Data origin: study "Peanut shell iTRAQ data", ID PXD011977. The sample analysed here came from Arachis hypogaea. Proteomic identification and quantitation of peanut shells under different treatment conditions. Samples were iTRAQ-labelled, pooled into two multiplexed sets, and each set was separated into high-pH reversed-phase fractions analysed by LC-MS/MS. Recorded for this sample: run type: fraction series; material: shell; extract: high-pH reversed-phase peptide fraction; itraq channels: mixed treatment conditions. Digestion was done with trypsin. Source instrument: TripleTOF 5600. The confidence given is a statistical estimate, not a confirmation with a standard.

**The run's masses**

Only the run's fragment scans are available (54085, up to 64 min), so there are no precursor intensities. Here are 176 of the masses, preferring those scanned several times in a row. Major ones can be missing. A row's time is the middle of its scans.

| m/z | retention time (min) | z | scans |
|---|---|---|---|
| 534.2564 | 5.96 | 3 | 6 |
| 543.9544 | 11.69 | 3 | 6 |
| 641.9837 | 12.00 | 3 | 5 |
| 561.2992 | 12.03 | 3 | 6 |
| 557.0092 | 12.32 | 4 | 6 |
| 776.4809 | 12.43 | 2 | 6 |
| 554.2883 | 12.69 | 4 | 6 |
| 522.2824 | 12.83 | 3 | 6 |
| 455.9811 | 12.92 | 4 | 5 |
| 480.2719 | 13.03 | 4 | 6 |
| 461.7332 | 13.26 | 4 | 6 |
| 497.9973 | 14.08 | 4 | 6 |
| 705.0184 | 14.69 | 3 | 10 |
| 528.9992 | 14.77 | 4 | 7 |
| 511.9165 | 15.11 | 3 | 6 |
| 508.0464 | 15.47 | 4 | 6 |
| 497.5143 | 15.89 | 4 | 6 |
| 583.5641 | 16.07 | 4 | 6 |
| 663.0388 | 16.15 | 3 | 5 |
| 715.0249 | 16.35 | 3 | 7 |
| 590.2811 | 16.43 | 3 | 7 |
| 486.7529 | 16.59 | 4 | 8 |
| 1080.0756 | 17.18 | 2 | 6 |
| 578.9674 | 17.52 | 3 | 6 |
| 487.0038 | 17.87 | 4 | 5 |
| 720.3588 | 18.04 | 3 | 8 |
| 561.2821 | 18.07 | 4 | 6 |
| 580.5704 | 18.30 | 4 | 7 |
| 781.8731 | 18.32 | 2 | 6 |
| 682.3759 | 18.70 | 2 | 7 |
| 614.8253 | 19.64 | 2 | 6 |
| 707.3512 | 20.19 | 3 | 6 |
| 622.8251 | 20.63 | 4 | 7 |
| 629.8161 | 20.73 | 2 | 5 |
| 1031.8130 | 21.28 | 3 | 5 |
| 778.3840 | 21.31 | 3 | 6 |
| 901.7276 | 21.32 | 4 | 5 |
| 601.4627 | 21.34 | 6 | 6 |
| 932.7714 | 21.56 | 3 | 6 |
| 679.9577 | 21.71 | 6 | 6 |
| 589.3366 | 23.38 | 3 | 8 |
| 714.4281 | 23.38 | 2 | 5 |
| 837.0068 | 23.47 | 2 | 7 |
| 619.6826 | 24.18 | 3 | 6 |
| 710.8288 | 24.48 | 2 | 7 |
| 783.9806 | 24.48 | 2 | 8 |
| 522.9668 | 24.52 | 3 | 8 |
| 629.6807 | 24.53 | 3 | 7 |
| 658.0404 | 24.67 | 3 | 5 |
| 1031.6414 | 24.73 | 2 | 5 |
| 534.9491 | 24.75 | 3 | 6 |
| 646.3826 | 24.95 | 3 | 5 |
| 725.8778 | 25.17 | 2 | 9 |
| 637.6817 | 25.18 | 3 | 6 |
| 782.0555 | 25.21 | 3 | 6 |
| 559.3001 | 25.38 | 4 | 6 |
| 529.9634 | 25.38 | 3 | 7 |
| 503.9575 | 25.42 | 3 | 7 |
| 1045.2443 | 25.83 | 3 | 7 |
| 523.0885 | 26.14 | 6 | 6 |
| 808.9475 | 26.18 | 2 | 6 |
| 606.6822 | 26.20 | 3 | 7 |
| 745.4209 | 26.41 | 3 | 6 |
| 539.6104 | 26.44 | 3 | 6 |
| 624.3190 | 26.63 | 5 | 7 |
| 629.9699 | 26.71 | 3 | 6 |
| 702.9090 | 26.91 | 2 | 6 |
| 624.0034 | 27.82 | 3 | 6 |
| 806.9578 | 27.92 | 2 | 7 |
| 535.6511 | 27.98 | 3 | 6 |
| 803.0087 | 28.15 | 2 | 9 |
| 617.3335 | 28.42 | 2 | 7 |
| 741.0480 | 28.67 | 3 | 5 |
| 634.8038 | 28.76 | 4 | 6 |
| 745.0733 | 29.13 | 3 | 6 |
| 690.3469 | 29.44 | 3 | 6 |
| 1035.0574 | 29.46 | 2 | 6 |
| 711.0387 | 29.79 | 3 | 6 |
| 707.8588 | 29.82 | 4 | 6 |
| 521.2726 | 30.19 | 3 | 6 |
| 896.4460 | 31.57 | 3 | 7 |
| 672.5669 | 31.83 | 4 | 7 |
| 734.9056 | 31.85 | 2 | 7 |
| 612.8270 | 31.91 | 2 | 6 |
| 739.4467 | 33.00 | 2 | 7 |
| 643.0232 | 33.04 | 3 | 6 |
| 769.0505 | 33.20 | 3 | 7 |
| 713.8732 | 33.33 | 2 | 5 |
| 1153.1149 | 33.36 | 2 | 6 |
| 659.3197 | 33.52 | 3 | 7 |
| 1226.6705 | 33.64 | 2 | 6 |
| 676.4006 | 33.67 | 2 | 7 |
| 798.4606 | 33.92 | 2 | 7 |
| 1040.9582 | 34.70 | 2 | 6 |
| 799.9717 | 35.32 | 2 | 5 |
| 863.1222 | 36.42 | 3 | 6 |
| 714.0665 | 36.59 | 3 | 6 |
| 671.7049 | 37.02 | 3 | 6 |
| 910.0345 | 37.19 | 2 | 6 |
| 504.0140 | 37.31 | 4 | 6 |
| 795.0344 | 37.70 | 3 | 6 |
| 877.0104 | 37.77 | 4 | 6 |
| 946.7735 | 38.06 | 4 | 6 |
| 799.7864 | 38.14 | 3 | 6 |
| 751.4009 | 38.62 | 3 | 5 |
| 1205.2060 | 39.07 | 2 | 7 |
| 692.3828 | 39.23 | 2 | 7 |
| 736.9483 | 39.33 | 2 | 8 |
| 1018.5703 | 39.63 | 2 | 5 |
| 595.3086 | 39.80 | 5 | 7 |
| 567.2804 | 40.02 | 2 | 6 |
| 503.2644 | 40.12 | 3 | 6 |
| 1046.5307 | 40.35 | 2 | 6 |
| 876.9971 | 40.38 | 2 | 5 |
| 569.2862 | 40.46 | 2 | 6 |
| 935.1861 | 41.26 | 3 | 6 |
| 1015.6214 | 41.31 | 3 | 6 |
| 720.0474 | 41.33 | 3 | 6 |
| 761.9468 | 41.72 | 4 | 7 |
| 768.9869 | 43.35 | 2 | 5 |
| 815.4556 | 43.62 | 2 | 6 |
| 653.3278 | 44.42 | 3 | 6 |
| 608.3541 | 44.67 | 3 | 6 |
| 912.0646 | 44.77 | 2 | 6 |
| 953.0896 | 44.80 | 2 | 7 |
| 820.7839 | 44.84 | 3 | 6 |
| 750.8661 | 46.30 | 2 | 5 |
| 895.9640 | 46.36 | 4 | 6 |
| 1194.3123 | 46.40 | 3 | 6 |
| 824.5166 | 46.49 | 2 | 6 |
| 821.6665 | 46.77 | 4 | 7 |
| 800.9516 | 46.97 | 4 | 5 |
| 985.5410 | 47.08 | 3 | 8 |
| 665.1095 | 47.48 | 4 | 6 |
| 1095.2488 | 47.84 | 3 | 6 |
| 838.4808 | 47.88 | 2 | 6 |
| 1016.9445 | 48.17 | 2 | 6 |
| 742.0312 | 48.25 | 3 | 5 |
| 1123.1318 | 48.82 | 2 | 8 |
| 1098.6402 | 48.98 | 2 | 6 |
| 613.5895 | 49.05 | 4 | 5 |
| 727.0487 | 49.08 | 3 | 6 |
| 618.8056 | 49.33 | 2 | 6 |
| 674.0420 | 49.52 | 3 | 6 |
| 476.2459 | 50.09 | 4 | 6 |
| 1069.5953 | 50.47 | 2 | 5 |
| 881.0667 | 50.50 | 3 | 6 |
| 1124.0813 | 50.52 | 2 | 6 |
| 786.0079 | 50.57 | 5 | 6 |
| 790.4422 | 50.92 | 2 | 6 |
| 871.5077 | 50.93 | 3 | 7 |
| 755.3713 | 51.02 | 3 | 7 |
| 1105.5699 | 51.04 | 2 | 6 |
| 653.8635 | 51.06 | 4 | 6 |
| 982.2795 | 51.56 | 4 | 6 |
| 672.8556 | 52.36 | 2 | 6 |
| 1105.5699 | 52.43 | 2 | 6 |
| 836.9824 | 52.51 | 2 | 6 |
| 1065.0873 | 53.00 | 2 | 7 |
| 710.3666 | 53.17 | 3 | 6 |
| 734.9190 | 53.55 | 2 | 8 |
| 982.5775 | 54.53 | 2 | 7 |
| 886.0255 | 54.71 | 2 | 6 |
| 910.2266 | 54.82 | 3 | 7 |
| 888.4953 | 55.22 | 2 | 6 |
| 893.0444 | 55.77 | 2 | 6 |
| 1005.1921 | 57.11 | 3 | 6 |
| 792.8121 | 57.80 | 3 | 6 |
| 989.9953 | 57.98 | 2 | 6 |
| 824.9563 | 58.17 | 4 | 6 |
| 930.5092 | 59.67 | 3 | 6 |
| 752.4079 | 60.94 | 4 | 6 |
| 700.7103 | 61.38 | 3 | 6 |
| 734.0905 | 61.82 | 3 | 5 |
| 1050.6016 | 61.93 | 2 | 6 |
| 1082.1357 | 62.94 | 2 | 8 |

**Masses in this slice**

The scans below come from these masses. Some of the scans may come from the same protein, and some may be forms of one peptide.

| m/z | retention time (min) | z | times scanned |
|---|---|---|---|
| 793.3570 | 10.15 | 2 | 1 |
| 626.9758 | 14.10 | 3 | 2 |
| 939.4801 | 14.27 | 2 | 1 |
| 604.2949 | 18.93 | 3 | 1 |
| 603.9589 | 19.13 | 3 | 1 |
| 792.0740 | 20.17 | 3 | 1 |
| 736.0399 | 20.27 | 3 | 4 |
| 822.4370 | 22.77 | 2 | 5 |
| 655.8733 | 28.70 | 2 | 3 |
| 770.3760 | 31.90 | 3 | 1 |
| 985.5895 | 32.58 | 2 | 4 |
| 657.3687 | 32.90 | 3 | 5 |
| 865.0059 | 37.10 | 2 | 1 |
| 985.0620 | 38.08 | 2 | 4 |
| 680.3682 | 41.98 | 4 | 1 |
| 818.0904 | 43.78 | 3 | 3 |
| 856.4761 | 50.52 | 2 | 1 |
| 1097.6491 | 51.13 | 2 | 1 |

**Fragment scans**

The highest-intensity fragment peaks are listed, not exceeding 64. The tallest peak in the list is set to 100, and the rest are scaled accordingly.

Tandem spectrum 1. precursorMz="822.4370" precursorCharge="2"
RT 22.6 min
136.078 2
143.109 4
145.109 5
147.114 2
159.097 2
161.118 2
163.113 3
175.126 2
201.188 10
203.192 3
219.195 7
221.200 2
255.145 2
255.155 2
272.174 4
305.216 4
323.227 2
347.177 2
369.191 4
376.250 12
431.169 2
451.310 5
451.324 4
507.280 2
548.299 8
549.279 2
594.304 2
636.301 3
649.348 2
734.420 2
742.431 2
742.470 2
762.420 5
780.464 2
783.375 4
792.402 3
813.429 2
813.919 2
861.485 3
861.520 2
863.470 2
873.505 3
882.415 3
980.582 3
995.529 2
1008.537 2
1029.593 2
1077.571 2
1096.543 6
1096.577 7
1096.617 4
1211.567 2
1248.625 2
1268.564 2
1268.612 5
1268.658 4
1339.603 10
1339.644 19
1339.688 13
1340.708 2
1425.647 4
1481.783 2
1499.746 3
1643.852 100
Ion assignments: y2 = 272.174 | y4 = 549.279 | y5 = 636.301 | y6 = 783.375 | y8 = 995.529 | y9 = 1096.577 | y11 = 1268.612 | b1 = 376.250 | b3 = 548.299 | b4 = 649.348 | b5 = 762.420 | b6 = 861.485 | y2-NH3 = 255.145 | y3-NH3 = 369.191 | b8-H2O = 1077.571 | precursor-H2O^2 = 813.429 | precursor-NH3^2 = 813.919 | Imm-Y = 136.078
Candidates, best first:
1. (+304.21)-AGDTLVFSYNPR (secure, 99%)
Protein: Basic blue protein (Ahy_B03g062341, A0A444ZTX7)

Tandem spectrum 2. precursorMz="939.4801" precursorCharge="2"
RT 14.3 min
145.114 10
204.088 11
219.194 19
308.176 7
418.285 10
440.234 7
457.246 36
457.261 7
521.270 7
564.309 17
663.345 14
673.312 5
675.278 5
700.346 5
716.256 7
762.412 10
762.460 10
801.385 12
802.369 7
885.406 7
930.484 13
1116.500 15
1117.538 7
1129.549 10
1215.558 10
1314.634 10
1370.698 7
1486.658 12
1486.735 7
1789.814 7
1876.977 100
Ion assignments: y5 = 457.246 | y7 = 700.346 | y8 = 801.385 | y10 = 1116.500 | y11 = 1215.558 | y12 = 1314.634 | y14 = 1486.658 | b4 = 663.345 | b5 = 762.412 | y5-NH3 = 440.234 | b6-H2O = 930.484
Candidates, best first:
1. (+304.21)-SGDVVWETNEPGAGR (probable, 90%)
Protein: Calcium-transporting ATPase (Ahy_A07g037432, A0A445CIU0)

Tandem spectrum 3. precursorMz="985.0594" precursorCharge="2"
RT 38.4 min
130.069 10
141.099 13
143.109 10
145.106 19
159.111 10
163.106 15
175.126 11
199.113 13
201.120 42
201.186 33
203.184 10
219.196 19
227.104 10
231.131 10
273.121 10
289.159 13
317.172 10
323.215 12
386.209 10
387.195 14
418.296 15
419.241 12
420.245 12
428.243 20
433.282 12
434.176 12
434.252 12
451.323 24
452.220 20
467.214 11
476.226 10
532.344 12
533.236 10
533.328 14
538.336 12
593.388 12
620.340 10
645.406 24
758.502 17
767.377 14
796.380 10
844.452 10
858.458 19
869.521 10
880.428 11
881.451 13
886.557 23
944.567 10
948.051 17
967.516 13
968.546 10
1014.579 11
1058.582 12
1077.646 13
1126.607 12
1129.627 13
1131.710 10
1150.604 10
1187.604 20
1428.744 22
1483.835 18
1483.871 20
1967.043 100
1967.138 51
Ion assignments: none
Candidates, best first: unknown

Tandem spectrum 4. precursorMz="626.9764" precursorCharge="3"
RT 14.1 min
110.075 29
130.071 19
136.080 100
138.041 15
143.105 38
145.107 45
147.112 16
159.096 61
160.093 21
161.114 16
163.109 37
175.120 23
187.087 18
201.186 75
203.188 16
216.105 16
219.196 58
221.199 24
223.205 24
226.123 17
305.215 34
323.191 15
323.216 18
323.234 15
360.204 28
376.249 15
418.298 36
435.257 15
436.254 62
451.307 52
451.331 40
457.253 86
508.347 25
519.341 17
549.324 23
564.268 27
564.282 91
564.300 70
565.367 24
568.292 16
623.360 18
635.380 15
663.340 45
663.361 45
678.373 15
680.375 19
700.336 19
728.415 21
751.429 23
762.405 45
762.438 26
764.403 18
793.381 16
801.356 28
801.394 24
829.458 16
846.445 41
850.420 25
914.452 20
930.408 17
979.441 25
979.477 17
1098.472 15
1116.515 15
Ion assignments: y1 = 175.120 | y4 = 360.204 | y5 = 457.253 | y7 = 700.336 | y8 = 801.394 | y10 = 1116.515 | b3 = 564.300 | b4 = 663.361 | b5 = 762.438 | y6-H2O = 568.292 | Imm-W = 159.096 | tag ion = 305.215
Candidates, best first:
1. (+304.21)-SGDVVWETNEPGAGR via the M+1 peak (secure, 99%)
Protein: Calcium-transporting ATPase (Ahy_A07g037432, A0A445CIU0)

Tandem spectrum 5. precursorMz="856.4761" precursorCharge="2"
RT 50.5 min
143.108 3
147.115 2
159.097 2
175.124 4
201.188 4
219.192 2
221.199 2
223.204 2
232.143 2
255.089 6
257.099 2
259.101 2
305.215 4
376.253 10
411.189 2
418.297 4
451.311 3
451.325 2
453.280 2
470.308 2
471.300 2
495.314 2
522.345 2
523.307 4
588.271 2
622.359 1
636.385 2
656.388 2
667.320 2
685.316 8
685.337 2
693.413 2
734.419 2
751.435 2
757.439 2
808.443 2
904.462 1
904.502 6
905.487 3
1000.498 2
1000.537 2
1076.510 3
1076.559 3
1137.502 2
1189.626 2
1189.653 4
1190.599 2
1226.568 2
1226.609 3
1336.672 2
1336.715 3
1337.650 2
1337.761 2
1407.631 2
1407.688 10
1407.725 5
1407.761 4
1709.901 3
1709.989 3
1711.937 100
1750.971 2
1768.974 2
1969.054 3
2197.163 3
Ion assignments: y4 = 470.308 | y5 = 656.388 | y6 = 757.439 | y7 = 904.502 | y9 = 1076.559 | y10 = 1189.626 | y11 = 1336.715 | b1 = 376.253 | b4 = 693.413 | b5 = 808.443 | y4-NH3 = 453.280 | a2 = 495.314 | precursor = 1711.937 | tag ion = 305.215
Candidates, best first:
1. (+304.21)-AFLGDFTWPVVR (probable, 90%)
Protein: Serine racemase (Ahy_A03g012545, A0A445DTL1)

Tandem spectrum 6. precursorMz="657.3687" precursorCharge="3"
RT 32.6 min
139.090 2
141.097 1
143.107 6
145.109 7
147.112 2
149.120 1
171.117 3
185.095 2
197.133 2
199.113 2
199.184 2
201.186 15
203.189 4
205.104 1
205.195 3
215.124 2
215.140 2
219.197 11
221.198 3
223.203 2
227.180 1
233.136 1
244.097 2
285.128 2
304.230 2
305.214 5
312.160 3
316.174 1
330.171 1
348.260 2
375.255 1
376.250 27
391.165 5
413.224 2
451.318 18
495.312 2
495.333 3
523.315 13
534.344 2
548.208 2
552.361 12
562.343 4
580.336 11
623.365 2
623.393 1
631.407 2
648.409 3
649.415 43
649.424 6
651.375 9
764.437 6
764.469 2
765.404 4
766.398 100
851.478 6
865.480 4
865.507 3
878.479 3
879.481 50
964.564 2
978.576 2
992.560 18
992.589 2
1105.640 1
Ion assignments: y1 = 451.318 | y2 = 552.361 | y3 = 649.415 | y4 = 764.437 | y5 = 865.480 | y6 = 978.576 | b1 = 376.250 | b2 = 523.315 | b3 = 580.336 | b4 = 651.375 | b5 = 766.398 | b6 = 879.481 | b7 = 992.560 | b8 = 1105.640 | y2-H2O = 534.344 | y3-H2O = 631.407 | a1 = 348.260 | a2 = 495.333 | a7 = 964.564
Candidates, best first:
1. (+304.21)-AFGADLILTDPTK(+304.21) (secure, 99%)
Protein: Cysteine synthase (Ahy_B04g072149, A0A444ZMJ6)

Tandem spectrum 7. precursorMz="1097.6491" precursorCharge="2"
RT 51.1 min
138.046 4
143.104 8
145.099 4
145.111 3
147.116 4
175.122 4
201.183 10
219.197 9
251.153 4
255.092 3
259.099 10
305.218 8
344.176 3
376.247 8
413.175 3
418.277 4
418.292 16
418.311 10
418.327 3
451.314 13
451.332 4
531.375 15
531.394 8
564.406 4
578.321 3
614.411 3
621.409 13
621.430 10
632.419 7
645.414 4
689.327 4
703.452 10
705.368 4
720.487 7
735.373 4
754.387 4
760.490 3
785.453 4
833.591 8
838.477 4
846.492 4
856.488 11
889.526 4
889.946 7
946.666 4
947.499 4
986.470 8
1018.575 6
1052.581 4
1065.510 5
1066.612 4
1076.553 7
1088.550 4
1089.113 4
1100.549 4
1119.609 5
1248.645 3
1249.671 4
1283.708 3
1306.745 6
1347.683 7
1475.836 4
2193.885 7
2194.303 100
Ion assignments: y1 = 451.314 | y2 = 564.406 | y3 = 621.430 | y4 = 720.487 | y5 = 833.591 | y6 = 946.666 | b1 = 418.292 | b2 = 531.375 | b3 = 632.419 | b4 = 703.452 | b5 = 760.490 | b6 = 889.526 | b7 = 1018.575 | b8 = 1119.609 | b9 = 1248.645 | b3-H2O = 614.411 | precursor = 2194.303
Candidates, best first:
1. (+304.21)-LITAGEETELLVGLK(+304.21) (secure, 99%)
Protein: Translocon-associated protein subunit alpha (Ahy_B03g067769, A0A445A7P6)

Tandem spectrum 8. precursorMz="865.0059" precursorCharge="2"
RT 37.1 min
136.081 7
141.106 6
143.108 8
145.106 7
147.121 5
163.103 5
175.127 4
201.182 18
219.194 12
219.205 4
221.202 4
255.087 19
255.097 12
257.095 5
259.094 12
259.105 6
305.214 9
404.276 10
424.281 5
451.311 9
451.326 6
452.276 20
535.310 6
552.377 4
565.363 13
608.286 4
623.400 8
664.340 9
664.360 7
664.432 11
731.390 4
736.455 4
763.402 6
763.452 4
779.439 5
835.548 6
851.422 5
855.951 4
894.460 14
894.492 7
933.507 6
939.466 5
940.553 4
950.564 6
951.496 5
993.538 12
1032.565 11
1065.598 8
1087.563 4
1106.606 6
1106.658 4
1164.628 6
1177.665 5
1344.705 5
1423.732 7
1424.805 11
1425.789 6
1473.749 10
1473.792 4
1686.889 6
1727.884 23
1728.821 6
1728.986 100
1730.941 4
Ion assignments: y1 = 451.326 | y2 = 552.377 | y3 = 623.400 | y5 = 835.548 | y6 = 950.564 | y7 = 1065.598 | b1 = 452.276 | b2 = 565.363 | b3 = 664.432 | b5 = 894.492 | b6 = 993.538 | b7 = 1106.658 | b8 = 1177.665 | a1 = 424.281 | tag ion = 305.214
Candidates, best first:
1. (+304.21)-FLVDDVLATK(+304.21) (secure, 99%)
Protein: Protein-lysine N-methyltransferase Ahy_B04g071885 (Ahy_B04g071885, A0A444ZLU5)

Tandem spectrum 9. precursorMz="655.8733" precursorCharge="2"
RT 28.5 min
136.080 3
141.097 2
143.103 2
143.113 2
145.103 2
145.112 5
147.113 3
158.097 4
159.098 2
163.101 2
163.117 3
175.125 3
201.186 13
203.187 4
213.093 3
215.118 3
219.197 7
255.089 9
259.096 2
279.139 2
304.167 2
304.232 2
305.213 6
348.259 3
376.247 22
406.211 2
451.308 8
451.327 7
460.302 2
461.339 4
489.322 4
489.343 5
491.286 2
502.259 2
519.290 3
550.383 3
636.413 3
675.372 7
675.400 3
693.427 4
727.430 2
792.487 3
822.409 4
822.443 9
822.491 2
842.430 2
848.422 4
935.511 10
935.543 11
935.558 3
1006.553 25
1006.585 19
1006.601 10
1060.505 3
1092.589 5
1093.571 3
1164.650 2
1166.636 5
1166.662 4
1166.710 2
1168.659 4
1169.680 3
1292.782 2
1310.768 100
Ion assignments: y4 = 406.211 | y5 = 519.290 | y7 = 675.372 | y8 = 822.443 | y9 = 935.543 | b1 = 376.247 | b2 = 489.343 | b3 = 636.413 | b4 = 693.427 | b5 = 792.487 | y5-NH3 = 502.259 | b4-H2O = 675.400 | a1 = 348.259 | a2 = 461.339 | tag ion = 305.213
Candidates, best first:
1. (+304.21)-ALFGVISSGR (secure, 99%)
Protein: Uncharacterized protein (Ahy_B08g090036, A0A444XZG5)

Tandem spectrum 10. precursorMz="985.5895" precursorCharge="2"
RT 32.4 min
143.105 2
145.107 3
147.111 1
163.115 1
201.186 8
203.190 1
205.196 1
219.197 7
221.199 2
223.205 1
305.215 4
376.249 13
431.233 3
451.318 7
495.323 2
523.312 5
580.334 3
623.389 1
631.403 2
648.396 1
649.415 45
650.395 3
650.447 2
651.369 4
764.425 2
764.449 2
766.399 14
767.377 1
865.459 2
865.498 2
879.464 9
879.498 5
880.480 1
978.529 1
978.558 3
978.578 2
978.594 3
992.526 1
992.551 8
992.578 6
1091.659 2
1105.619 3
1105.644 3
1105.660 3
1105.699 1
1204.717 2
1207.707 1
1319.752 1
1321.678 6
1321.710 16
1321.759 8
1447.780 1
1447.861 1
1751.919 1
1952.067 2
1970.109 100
Same neutral mass as scan 6, at another charge and at about the same time. Shared peaks include scan 6's b6, b7, b8, y1, y3, y4, y5 and y6.
Ion assignments: y1 = 451.318 | y3 = 649.415 | y4 = 764.449 | y5 = 865.498 | y6 = 978.578 | y7 = 1091.659 | y9 = 1319.752 | b1 = 376.249 | b2 = 523.312 | b3 = 580.334 | b4 = 651.369 | b5 = 766.399 | b6 = 879.498 | b7 = 992.578 | b8 = 1105.660 | b10 = 1321.710 | y3-H2O = 631.403 | a2 = 495.323
Candidates, best first:
1. (+304.21)-AFGADLILTDPTK(+304.21) (secure, 99%)
Protein: Cysteine synthase (Ahy_B04g072149, A0A444ZMJ6)

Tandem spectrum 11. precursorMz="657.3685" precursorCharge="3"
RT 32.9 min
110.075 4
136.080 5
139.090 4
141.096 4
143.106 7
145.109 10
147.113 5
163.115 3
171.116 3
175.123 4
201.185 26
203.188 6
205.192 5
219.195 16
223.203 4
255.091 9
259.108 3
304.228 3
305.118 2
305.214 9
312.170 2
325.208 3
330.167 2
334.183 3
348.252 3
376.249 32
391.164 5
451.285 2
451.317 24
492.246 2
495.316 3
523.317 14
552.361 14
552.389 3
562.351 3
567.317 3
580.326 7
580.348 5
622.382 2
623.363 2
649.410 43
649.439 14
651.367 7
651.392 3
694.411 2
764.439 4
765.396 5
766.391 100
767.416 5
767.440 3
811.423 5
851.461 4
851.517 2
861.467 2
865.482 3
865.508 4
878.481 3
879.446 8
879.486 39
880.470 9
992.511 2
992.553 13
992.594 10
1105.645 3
The same precursor as scan 6 and at about the same time. Shared peaks include scan 6's b6, b7, b8, y1, y2, y3, y4 and y5.
Ion assignments: y1 = 451.317 | y2 = 552.361 | y3 = 649.410 | y3^2 = 325.208 | y4 = 764.439 | y5 = 865.482 | b1 = 376.249 | b2 = 523.317 | b3 = 580.348 | b4 = 651.367 | b5 = 766.391 | b6 = 879.486 | b7 = 992.553 | b8 = 1105.645 | b6-H2O = 861.467 | a1 = 348.252 | a2 = 495.316 | precursor-H2O^3 = 651.392
Candidates, best first:
1. (+304.21)-AFGADLILTDPTK(+304.21) (secure, 99%)
Protein: Cysteine synthase (Ahy_B04g072149, A0A444ZMJ6)

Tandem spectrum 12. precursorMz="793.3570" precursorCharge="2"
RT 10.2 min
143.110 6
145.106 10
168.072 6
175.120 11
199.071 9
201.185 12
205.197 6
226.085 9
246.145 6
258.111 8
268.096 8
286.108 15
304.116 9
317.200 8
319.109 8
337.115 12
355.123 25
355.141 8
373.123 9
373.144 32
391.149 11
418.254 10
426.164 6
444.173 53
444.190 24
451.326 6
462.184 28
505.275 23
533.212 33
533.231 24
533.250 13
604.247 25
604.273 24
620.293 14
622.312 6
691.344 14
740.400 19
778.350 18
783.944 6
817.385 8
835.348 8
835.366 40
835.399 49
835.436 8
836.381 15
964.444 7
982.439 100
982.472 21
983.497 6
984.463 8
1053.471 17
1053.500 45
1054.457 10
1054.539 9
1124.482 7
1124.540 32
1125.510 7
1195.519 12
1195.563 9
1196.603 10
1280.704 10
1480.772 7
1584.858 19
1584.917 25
Ion assignments: y1 = 175.120 | y5 = 505.275 | y6 = 620.293 | y7 = 691.344 | y9 = 835.399 | y10 = 982.472 | y11 = 1053.500 | y12 = 1124.540 | y13 = 1195.563 | b3 = 304.116 | b4 = 391.149 | b5 = 462.184 | b6 = 533.212 | b7 = 604.247 | y9-H2O = 817.385 | y10-H2O = 964.444 | b2-H2O = 199.071 | b3-H2O = 286.108 | b5-H2O = 444.173
Candidates, best first:
1. (+42.01)-SSSSAAAFGSADSTAAR (secure, 99%)
Protein: ALA-interacting subunit (Ahy_A07g035905, A0A445CEN9)

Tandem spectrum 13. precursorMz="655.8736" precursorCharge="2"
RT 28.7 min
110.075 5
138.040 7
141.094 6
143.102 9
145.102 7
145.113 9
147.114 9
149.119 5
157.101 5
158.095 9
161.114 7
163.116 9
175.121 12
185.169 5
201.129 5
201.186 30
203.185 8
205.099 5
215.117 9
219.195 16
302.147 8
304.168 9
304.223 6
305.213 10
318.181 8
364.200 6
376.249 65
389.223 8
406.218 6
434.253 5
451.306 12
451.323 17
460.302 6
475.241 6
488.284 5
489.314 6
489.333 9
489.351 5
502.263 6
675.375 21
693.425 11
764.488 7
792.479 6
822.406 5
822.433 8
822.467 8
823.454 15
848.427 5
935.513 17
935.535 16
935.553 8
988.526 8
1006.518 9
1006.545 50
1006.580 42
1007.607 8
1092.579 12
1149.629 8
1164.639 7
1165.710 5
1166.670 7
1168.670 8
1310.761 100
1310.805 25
Same precursor as scan 9 and at about the same time. Recurring here: that scan's b1, b2, b4, b5, y7, y8 and y9.
Ion assignments: y1 = 175.121 | y7 = 675.375 | y8 = 822.433 | y9 = 935.535 | b1 = 376.249 | b2 = 489.333 | b4 = 693.425 | b5 = 792.479 | y1-NH3 = 158.095 | y2-NH3 = 215.117 | y3-NH3 = 302.147 | y5-NH3 = 502.263 | precursor = 1310.761 | internal LFG = 318.181 | tag ion = 305.213
Candidates, best first:
1. (+304.21)-ALFGVISSGR (secure, 99%)
Protein: Uncharacterized protein (Ahy_B08g090036, A0A444XZG5)

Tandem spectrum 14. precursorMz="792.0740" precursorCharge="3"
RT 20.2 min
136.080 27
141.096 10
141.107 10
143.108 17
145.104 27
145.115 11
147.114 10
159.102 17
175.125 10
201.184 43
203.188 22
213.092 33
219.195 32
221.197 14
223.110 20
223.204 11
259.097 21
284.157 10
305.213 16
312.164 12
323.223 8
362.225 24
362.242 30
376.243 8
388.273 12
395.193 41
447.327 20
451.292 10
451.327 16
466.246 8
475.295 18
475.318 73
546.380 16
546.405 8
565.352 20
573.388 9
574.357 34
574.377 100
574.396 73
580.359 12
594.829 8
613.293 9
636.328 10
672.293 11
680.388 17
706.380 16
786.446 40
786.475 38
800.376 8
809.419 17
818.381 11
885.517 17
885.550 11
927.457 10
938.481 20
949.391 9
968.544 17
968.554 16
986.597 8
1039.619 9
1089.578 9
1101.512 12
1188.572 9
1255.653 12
Ion assignments: y1 = 451.327 | y2 = 565.352 | y3 = 680.388 | y4 = 809.419 | y5 = 938.481 | y7 = 1188.572 | b1 = 362.242 | b2 = 475.318 | b3 = 574.396 | b5 = 786.475 | b6 = 885.550 | b7 = 986.597 | b7-H2O = 968.554 | b8-H2O = 1039.619 | a2 = 447.327 | a3 = 546.405 | tag ion = 305.213
Candidates, best first:
1. (+304.21)-GIVPDVTAESYEEDNK(+304.21) (secure, 99%)
Protein: Methyltransferase (Ahy_B01g053374, A0A445ARP6)

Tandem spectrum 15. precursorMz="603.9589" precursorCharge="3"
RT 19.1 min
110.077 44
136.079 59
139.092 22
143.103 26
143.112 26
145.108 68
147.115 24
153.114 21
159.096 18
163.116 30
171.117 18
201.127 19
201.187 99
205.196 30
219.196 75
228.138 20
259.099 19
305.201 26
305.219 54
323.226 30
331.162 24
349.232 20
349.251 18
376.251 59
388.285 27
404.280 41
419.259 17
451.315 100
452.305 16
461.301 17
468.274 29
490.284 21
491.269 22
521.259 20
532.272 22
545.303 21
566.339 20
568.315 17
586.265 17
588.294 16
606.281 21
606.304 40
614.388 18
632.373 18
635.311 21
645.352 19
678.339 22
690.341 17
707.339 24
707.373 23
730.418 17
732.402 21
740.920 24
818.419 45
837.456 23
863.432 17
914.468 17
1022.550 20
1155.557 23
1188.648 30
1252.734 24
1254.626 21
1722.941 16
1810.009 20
Ion assignments: y4 = 532.272 | y5 = 645.352 | y6 = 732.402 | y10^2 = 588.294 | b2 = 419.259 | b6 = 863.432 | b5-H2O = 730.418
Candidates, best first:
1. (+304.21)-GGESIDTNSLDELR (probable, 90%)
Protein: Single-stranded DNA-binding protein (Ahy_A02g007483, A0A445ED05)

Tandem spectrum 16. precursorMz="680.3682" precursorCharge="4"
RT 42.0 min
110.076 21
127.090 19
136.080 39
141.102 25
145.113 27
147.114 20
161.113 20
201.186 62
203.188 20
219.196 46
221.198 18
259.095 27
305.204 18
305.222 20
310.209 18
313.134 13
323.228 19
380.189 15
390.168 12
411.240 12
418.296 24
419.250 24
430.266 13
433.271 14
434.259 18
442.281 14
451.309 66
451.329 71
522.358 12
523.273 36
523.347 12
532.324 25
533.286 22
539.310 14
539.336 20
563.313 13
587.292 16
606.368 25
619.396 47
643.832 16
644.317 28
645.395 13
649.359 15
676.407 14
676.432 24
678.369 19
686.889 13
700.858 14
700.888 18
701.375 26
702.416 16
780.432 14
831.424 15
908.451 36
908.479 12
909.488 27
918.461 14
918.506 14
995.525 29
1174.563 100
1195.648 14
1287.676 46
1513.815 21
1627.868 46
Ion assignments: y2 = 522.358 | y3 = 619.396 | y3^2 = 310.209 | y4 = 676.432 | b1 = 433.271 | b4 = 678.369 | b6 = 908.479 | b7^2 = 523.273 | b8 = 1174.563 | b9 = 1287.676 | b10^2 = 700.888 | b11 = 1513.815 | b12 = 1627.868 | internal HEL = 380.189
Candidates, best first:
1. (+304.21)-QASSMVHELILNVSSAAGPAK(+304.21) (secure, 99%)
Protein: Zinc finger CCCH domain-containing protein (Ahy_B09g099446, A0A444XUN6)

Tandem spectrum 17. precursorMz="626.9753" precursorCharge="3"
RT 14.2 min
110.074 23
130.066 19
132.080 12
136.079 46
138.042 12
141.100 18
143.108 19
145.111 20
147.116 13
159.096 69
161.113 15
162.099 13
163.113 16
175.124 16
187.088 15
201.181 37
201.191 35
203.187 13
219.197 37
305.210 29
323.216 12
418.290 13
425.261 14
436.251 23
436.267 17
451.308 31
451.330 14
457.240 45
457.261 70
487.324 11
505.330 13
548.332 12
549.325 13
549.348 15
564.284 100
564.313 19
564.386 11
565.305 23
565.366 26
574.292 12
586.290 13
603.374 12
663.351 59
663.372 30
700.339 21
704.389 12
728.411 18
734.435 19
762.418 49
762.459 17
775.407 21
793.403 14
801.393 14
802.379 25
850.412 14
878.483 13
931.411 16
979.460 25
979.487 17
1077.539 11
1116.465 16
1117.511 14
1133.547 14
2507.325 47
Ion assignments: y5 = 457.261 | y6 = 586.290 | y7 = 700.339 | y8 = 801.393 | b3 = 564.284 | b4 = 663.372 | b5 = 762.418 | b7 = 1077.539 | a5 = 734.435 | tag ion = 305.210
Candidates, best first:
1. (+304.21)-SGDVVWETNEPGAGR via the M+1 peak (outside chance, 35%)
2. (+304.21)-SGDVVWETN(+0.98)EPGAGR (outside chance, 30%)
3. other (outside chance, 35%)
Either deamidation, or the instrument picked a heavier isotope.
Protein: Calcium-transporting ATPase (Ahy_A07g037432, A0A445CIU0), if the peptide is right

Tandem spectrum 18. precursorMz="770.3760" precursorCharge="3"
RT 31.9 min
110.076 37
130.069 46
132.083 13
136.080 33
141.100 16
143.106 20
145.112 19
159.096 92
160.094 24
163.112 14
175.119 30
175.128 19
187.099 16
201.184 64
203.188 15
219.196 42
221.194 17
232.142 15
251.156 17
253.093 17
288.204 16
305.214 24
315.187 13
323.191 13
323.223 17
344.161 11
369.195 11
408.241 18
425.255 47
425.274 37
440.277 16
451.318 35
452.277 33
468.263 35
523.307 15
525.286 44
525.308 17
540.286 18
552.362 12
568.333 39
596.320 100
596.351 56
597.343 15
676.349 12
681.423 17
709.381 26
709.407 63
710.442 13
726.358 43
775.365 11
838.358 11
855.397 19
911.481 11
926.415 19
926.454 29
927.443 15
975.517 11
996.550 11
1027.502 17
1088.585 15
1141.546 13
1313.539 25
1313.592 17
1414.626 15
Ion assignments: y1 = 175.119 | y2 = 288.204 | y3 = 425.255 | y4 = 540.286 | y5 = 726.358 | y6 = 855.397 | y7 = 926.454 | y8 = 1027.502 | y9 = 1141.546 | y11 = 1313.592 | y12 = 1414.626 | b4 = 709.407 | b6 = 996.550 | y3-NH3 = 408.241 | a1 = 440.277 | a3 = 568.333 | a4 = 681.423 | tag ion = 305.214
Candidates, best first:
1. (+304.21)-YGAIWTGDNTAEWDHLR (secure, 99%)
Protein: Probable glucan 1,3-alpha-glucosidase (Ahy_B08g089200, A0A444XX03)

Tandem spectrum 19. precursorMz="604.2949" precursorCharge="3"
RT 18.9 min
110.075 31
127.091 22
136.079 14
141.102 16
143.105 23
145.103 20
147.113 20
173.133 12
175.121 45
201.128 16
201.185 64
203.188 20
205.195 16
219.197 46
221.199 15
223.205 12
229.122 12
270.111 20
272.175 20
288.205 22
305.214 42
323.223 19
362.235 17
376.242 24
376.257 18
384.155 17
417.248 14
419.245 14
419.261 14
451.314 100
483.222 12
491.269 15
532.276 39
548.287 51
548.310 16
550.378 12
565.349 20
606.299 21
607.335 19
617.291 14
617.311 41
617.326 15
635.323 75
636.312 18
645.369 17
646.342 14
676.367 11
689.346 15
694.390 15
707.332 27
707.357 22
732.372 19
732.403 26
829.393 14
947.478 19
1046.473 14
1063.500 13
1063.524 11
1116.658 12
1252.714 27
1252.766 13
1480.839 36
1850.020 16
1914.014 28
Compared with scan 15, the neutral mass is about 1.01 Da heavier. The peaks in common include that scan's b2, y4 and y6.
Ion assignments: y1 = 175.121 | y2 = 288.205 | y3 = 417.248 | y4 = 532.276 | y5 = 645.369 | y6 = 732.403 | y9 = 1063.500 | b1 = 362.235 | b2 = 419.261 | b3 = 548.310 | b4 = 635.323 | y7-H2O = 829.393 | y9-NH3 = 1046.473 | b4-H2O = 617.326 | tag ion = 305.214
Candidates, best first:
1. (+304.21)-GGESIDTN(+0.98)SLDELR (favoured, 70%)
2. (+304.21)-GGESIDTNSLDELR via the M+1 peak (outside chance, 10%)
3. other (outside chance, 20%)
Either deamidation, or the instrument picked a heavier isotope.
Protein: Single-stranded DNA-binding protein (Ahy_A02g007483, A0A445ED05), if the peptide is right

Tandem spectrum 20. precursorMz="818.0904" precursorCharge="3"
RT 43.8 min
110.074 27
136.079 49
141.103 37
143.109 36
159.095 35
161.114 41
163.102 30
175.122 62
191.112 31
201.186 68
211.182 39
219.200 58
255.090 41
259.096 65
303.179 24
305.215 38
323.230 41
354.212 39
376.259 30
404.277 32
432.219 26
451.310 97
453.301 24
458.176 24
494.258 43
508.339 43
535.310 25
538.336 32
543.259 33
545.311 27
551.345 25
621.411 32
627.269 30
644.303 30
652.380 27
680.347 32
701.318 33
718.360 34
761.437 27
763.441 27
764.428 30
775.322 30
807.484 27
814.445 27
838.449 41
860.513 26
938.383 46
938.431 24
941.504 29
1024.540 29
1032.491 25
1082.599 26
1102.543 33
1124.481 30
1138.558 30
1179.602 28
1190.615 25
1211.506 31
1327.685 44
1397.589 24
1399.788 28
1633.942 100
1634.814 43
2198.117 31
Ion assignments: none
Candidates, best first: not identified

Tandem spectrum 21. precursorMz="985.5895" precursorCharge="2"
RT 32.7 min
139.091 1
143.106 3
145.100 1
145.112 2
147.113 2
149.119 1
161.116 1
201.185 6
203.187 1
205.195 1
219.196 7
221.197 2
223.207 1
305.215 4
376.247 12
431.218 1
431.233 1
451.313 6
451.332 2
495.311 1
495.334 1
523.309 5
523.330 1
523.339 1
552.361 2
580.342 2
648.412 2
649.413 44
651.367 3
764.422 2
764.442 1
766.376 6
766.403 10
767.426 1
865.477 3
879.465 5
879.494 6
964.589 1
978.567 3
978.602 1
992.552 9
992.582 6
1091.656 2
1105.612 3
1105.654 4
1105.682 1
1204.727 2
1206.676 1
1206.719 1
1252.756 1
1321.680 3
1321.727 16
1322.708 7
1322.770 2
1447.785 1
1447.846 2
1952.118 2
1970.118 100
Same precursor as scan 10 and at about the same time. The peaks in common include that scan's b7, b8, b10, y1, y3, y4, y6 and y7.
Ion assignments: y1 = 451.313 | y2 = 552.361 | y3 = 649.413 | y4 = 764.442 | y5 = 865.477 | y6 = 978.567 | y7 = 1091.656 | y8 = 1204.727 | y11 = 1447.846 | b1 = 376.247 | b2 = 523.309 | b3 = 580.342 | b4 = 651.367 | b5 = 766.403 | b6 = 879.494 | b7 = 992.582 | b8 = 1105.654 | b9 = 1206.719 | b10 = 1321.727
Candidates, best first:
1. (+304.21)-AFGADLILTDPTK(+304.21) (secure, 99%)
Protein: Cysteine synthase (Ahy_B04g072149, A0A444ZMJ6)

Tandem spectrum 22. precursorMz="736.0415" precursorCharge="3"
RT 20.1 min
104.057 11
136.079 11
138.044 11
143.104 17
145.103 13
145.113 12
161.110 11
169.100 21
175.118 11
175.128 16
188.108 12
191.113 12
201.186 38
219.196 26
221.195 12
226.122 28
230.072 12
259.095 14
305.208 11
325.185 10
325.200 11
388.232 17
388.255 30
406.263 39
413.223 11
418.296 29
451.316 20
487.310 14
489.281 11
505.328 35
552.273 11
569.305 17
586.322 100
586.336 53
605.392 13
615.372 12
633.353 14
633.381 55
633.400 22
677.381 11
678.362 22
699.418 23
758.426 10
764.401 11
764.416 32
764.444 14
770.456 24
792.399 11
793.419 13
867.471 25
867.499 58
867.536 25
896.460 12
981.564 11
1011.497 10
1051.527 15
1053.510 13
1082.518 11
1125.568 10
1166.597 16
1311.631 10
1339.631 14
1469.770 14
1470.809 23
Ion assignments: y1 = 175.118 | y4 = 489.281 | y5 = 586.336 | y6 = 699.418 | y7 = 770.456 | y8 = 867.499 | y9 = 981.564 | b1 = 406.263 | b2 = 505.328 | b3 = 633.381 | b4 = 764.416 | b10 = 1339.631 | y5-NH3 = 569.305 | b2-H2O = 487.310 | b3-H2O = 615.372 | a3 = 605.392 | a10 = 1311.631 | internal PQV = 325.185
Candidates, best first:
1. (+304.21)-TVQMMN(+0.98)AGSNPALPQVSR (uncertain, 55%)
2. (+304.21)-TVQMMNAGSN(+0.98)PALPQVSR (outside chance, 10%)
3. other (outside chance, 35%)
The doubt is over which residue is modified.
Protein: Zinc finger CCCH domain-containing protein (Ahy_B09g099446, A0A444XUN6), if the peptide is right

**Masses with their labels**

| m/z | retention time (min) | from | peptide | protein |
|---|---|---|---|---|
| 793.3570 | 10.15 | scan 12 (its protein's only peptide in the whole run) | (+42.01)-SSSSAAAFGSADSTAAR | ALA-interacting subunit (A0A445CEN9) (rests on one peptide) |
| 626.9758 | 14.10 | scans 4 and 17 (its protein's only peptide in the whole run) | (+304.21)-SGDVVWETNEPGAGR via the M+1 peak | Calcium-transporting ATPase (A0A445CIU0) (rests on one peptide) |
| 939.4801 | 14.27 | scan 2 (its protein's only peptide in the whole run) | (+304.21)-SGDVVWETNEPGAGR | Calcium-transporting ATPase (A0A445CIU0) (rests on one peptide) |
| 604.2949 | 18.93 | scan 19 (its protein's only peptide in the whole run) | (+304.21)-GGESIDTN(+0.98)SLDELR (uncertain) | Single-stranded DNA-binding protein (A0A445ED05), if the peptide is right (rests on one peptide) |
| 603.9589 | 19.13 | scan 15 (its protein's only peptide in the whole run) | (+304.21)-GGESIDTNSLDELR | Single-stranded DNA-binding protein (A0A445ED05) (rests on one peptide) |
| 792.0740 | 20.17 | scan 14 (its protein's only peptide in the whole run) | (+304.21)-GIVPDVTAESYEEDNK(+304.21) | Methyltransferase (A0A445ARP6) (rests on one peptide) |
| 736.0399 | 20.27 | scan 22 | (+304.21)-TVQMMN(+0.98)AGSNPALPQVSR (uncertain) | Zinc finger CCCH domain-containing protein (A0A444XUN6), if the peptide is right |
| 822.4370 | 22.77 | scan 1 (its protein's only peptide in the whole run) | (+304.21)-AGDTLVFSYNPR | Basic blue protein (A0A444ZTX7) (rests on one peptide) |
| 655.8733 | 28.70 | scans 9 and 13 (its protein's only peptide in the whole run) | (+304.21)-ALFGVISSGR | Uncharacterized protein (A0A444XZG5) (rests on one peptide) |
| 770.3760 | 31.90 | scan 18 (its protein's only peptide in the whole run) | (+304.21)-YGAIWTGDNTAEWDHLR | Probable glucan 1,3-alpha-glucosidase (A0A444XX03) (rests on one peptide) |
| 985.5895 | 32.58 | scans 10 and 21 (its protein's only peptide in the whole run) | (+304.21)-AFGADLILTDPTK(+304.21) | Cysteine synthase (A0A444ZMJ6) (rests on one peptide) |
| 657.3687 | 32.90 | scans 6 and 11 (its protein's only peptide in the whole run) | (+304.21)-AFGADLILTDPTK(+304.21) | Cysteine synthase (A0A444ZMJ6) (rests on one peptide) |
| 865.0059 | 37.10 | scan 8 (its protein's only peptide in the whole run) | (+304.21)-FLVDDVLATK(+304.21) | Protein-lysine N-methyltransferase Ahy_B04g071885 (A0A444ZLU5) (rests on one peptide) |
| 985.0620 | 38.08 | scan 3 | unknown | - |
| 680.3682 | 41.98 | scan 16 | (+304.21)-QASSMVHELILNVSSAAGPAK(+304.21) | Zinc finger CCCH domain-containing protein (A0A444XUN6) |
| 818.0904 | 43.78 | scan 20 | unknown | - |
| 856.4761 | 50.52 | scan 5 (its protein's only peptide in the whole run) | (+304.21)-AFLGDFTWPVVR | Serine racemase (A0A445DTL1) (rests on one peptide) |
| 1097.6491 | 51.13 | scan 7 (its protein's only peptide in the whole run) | (+304.21)-LITAGEETELLVGLK(+304.21) | Translocon-associated protein subunit alpha (A0A445A7P6) (rests on one peptide) |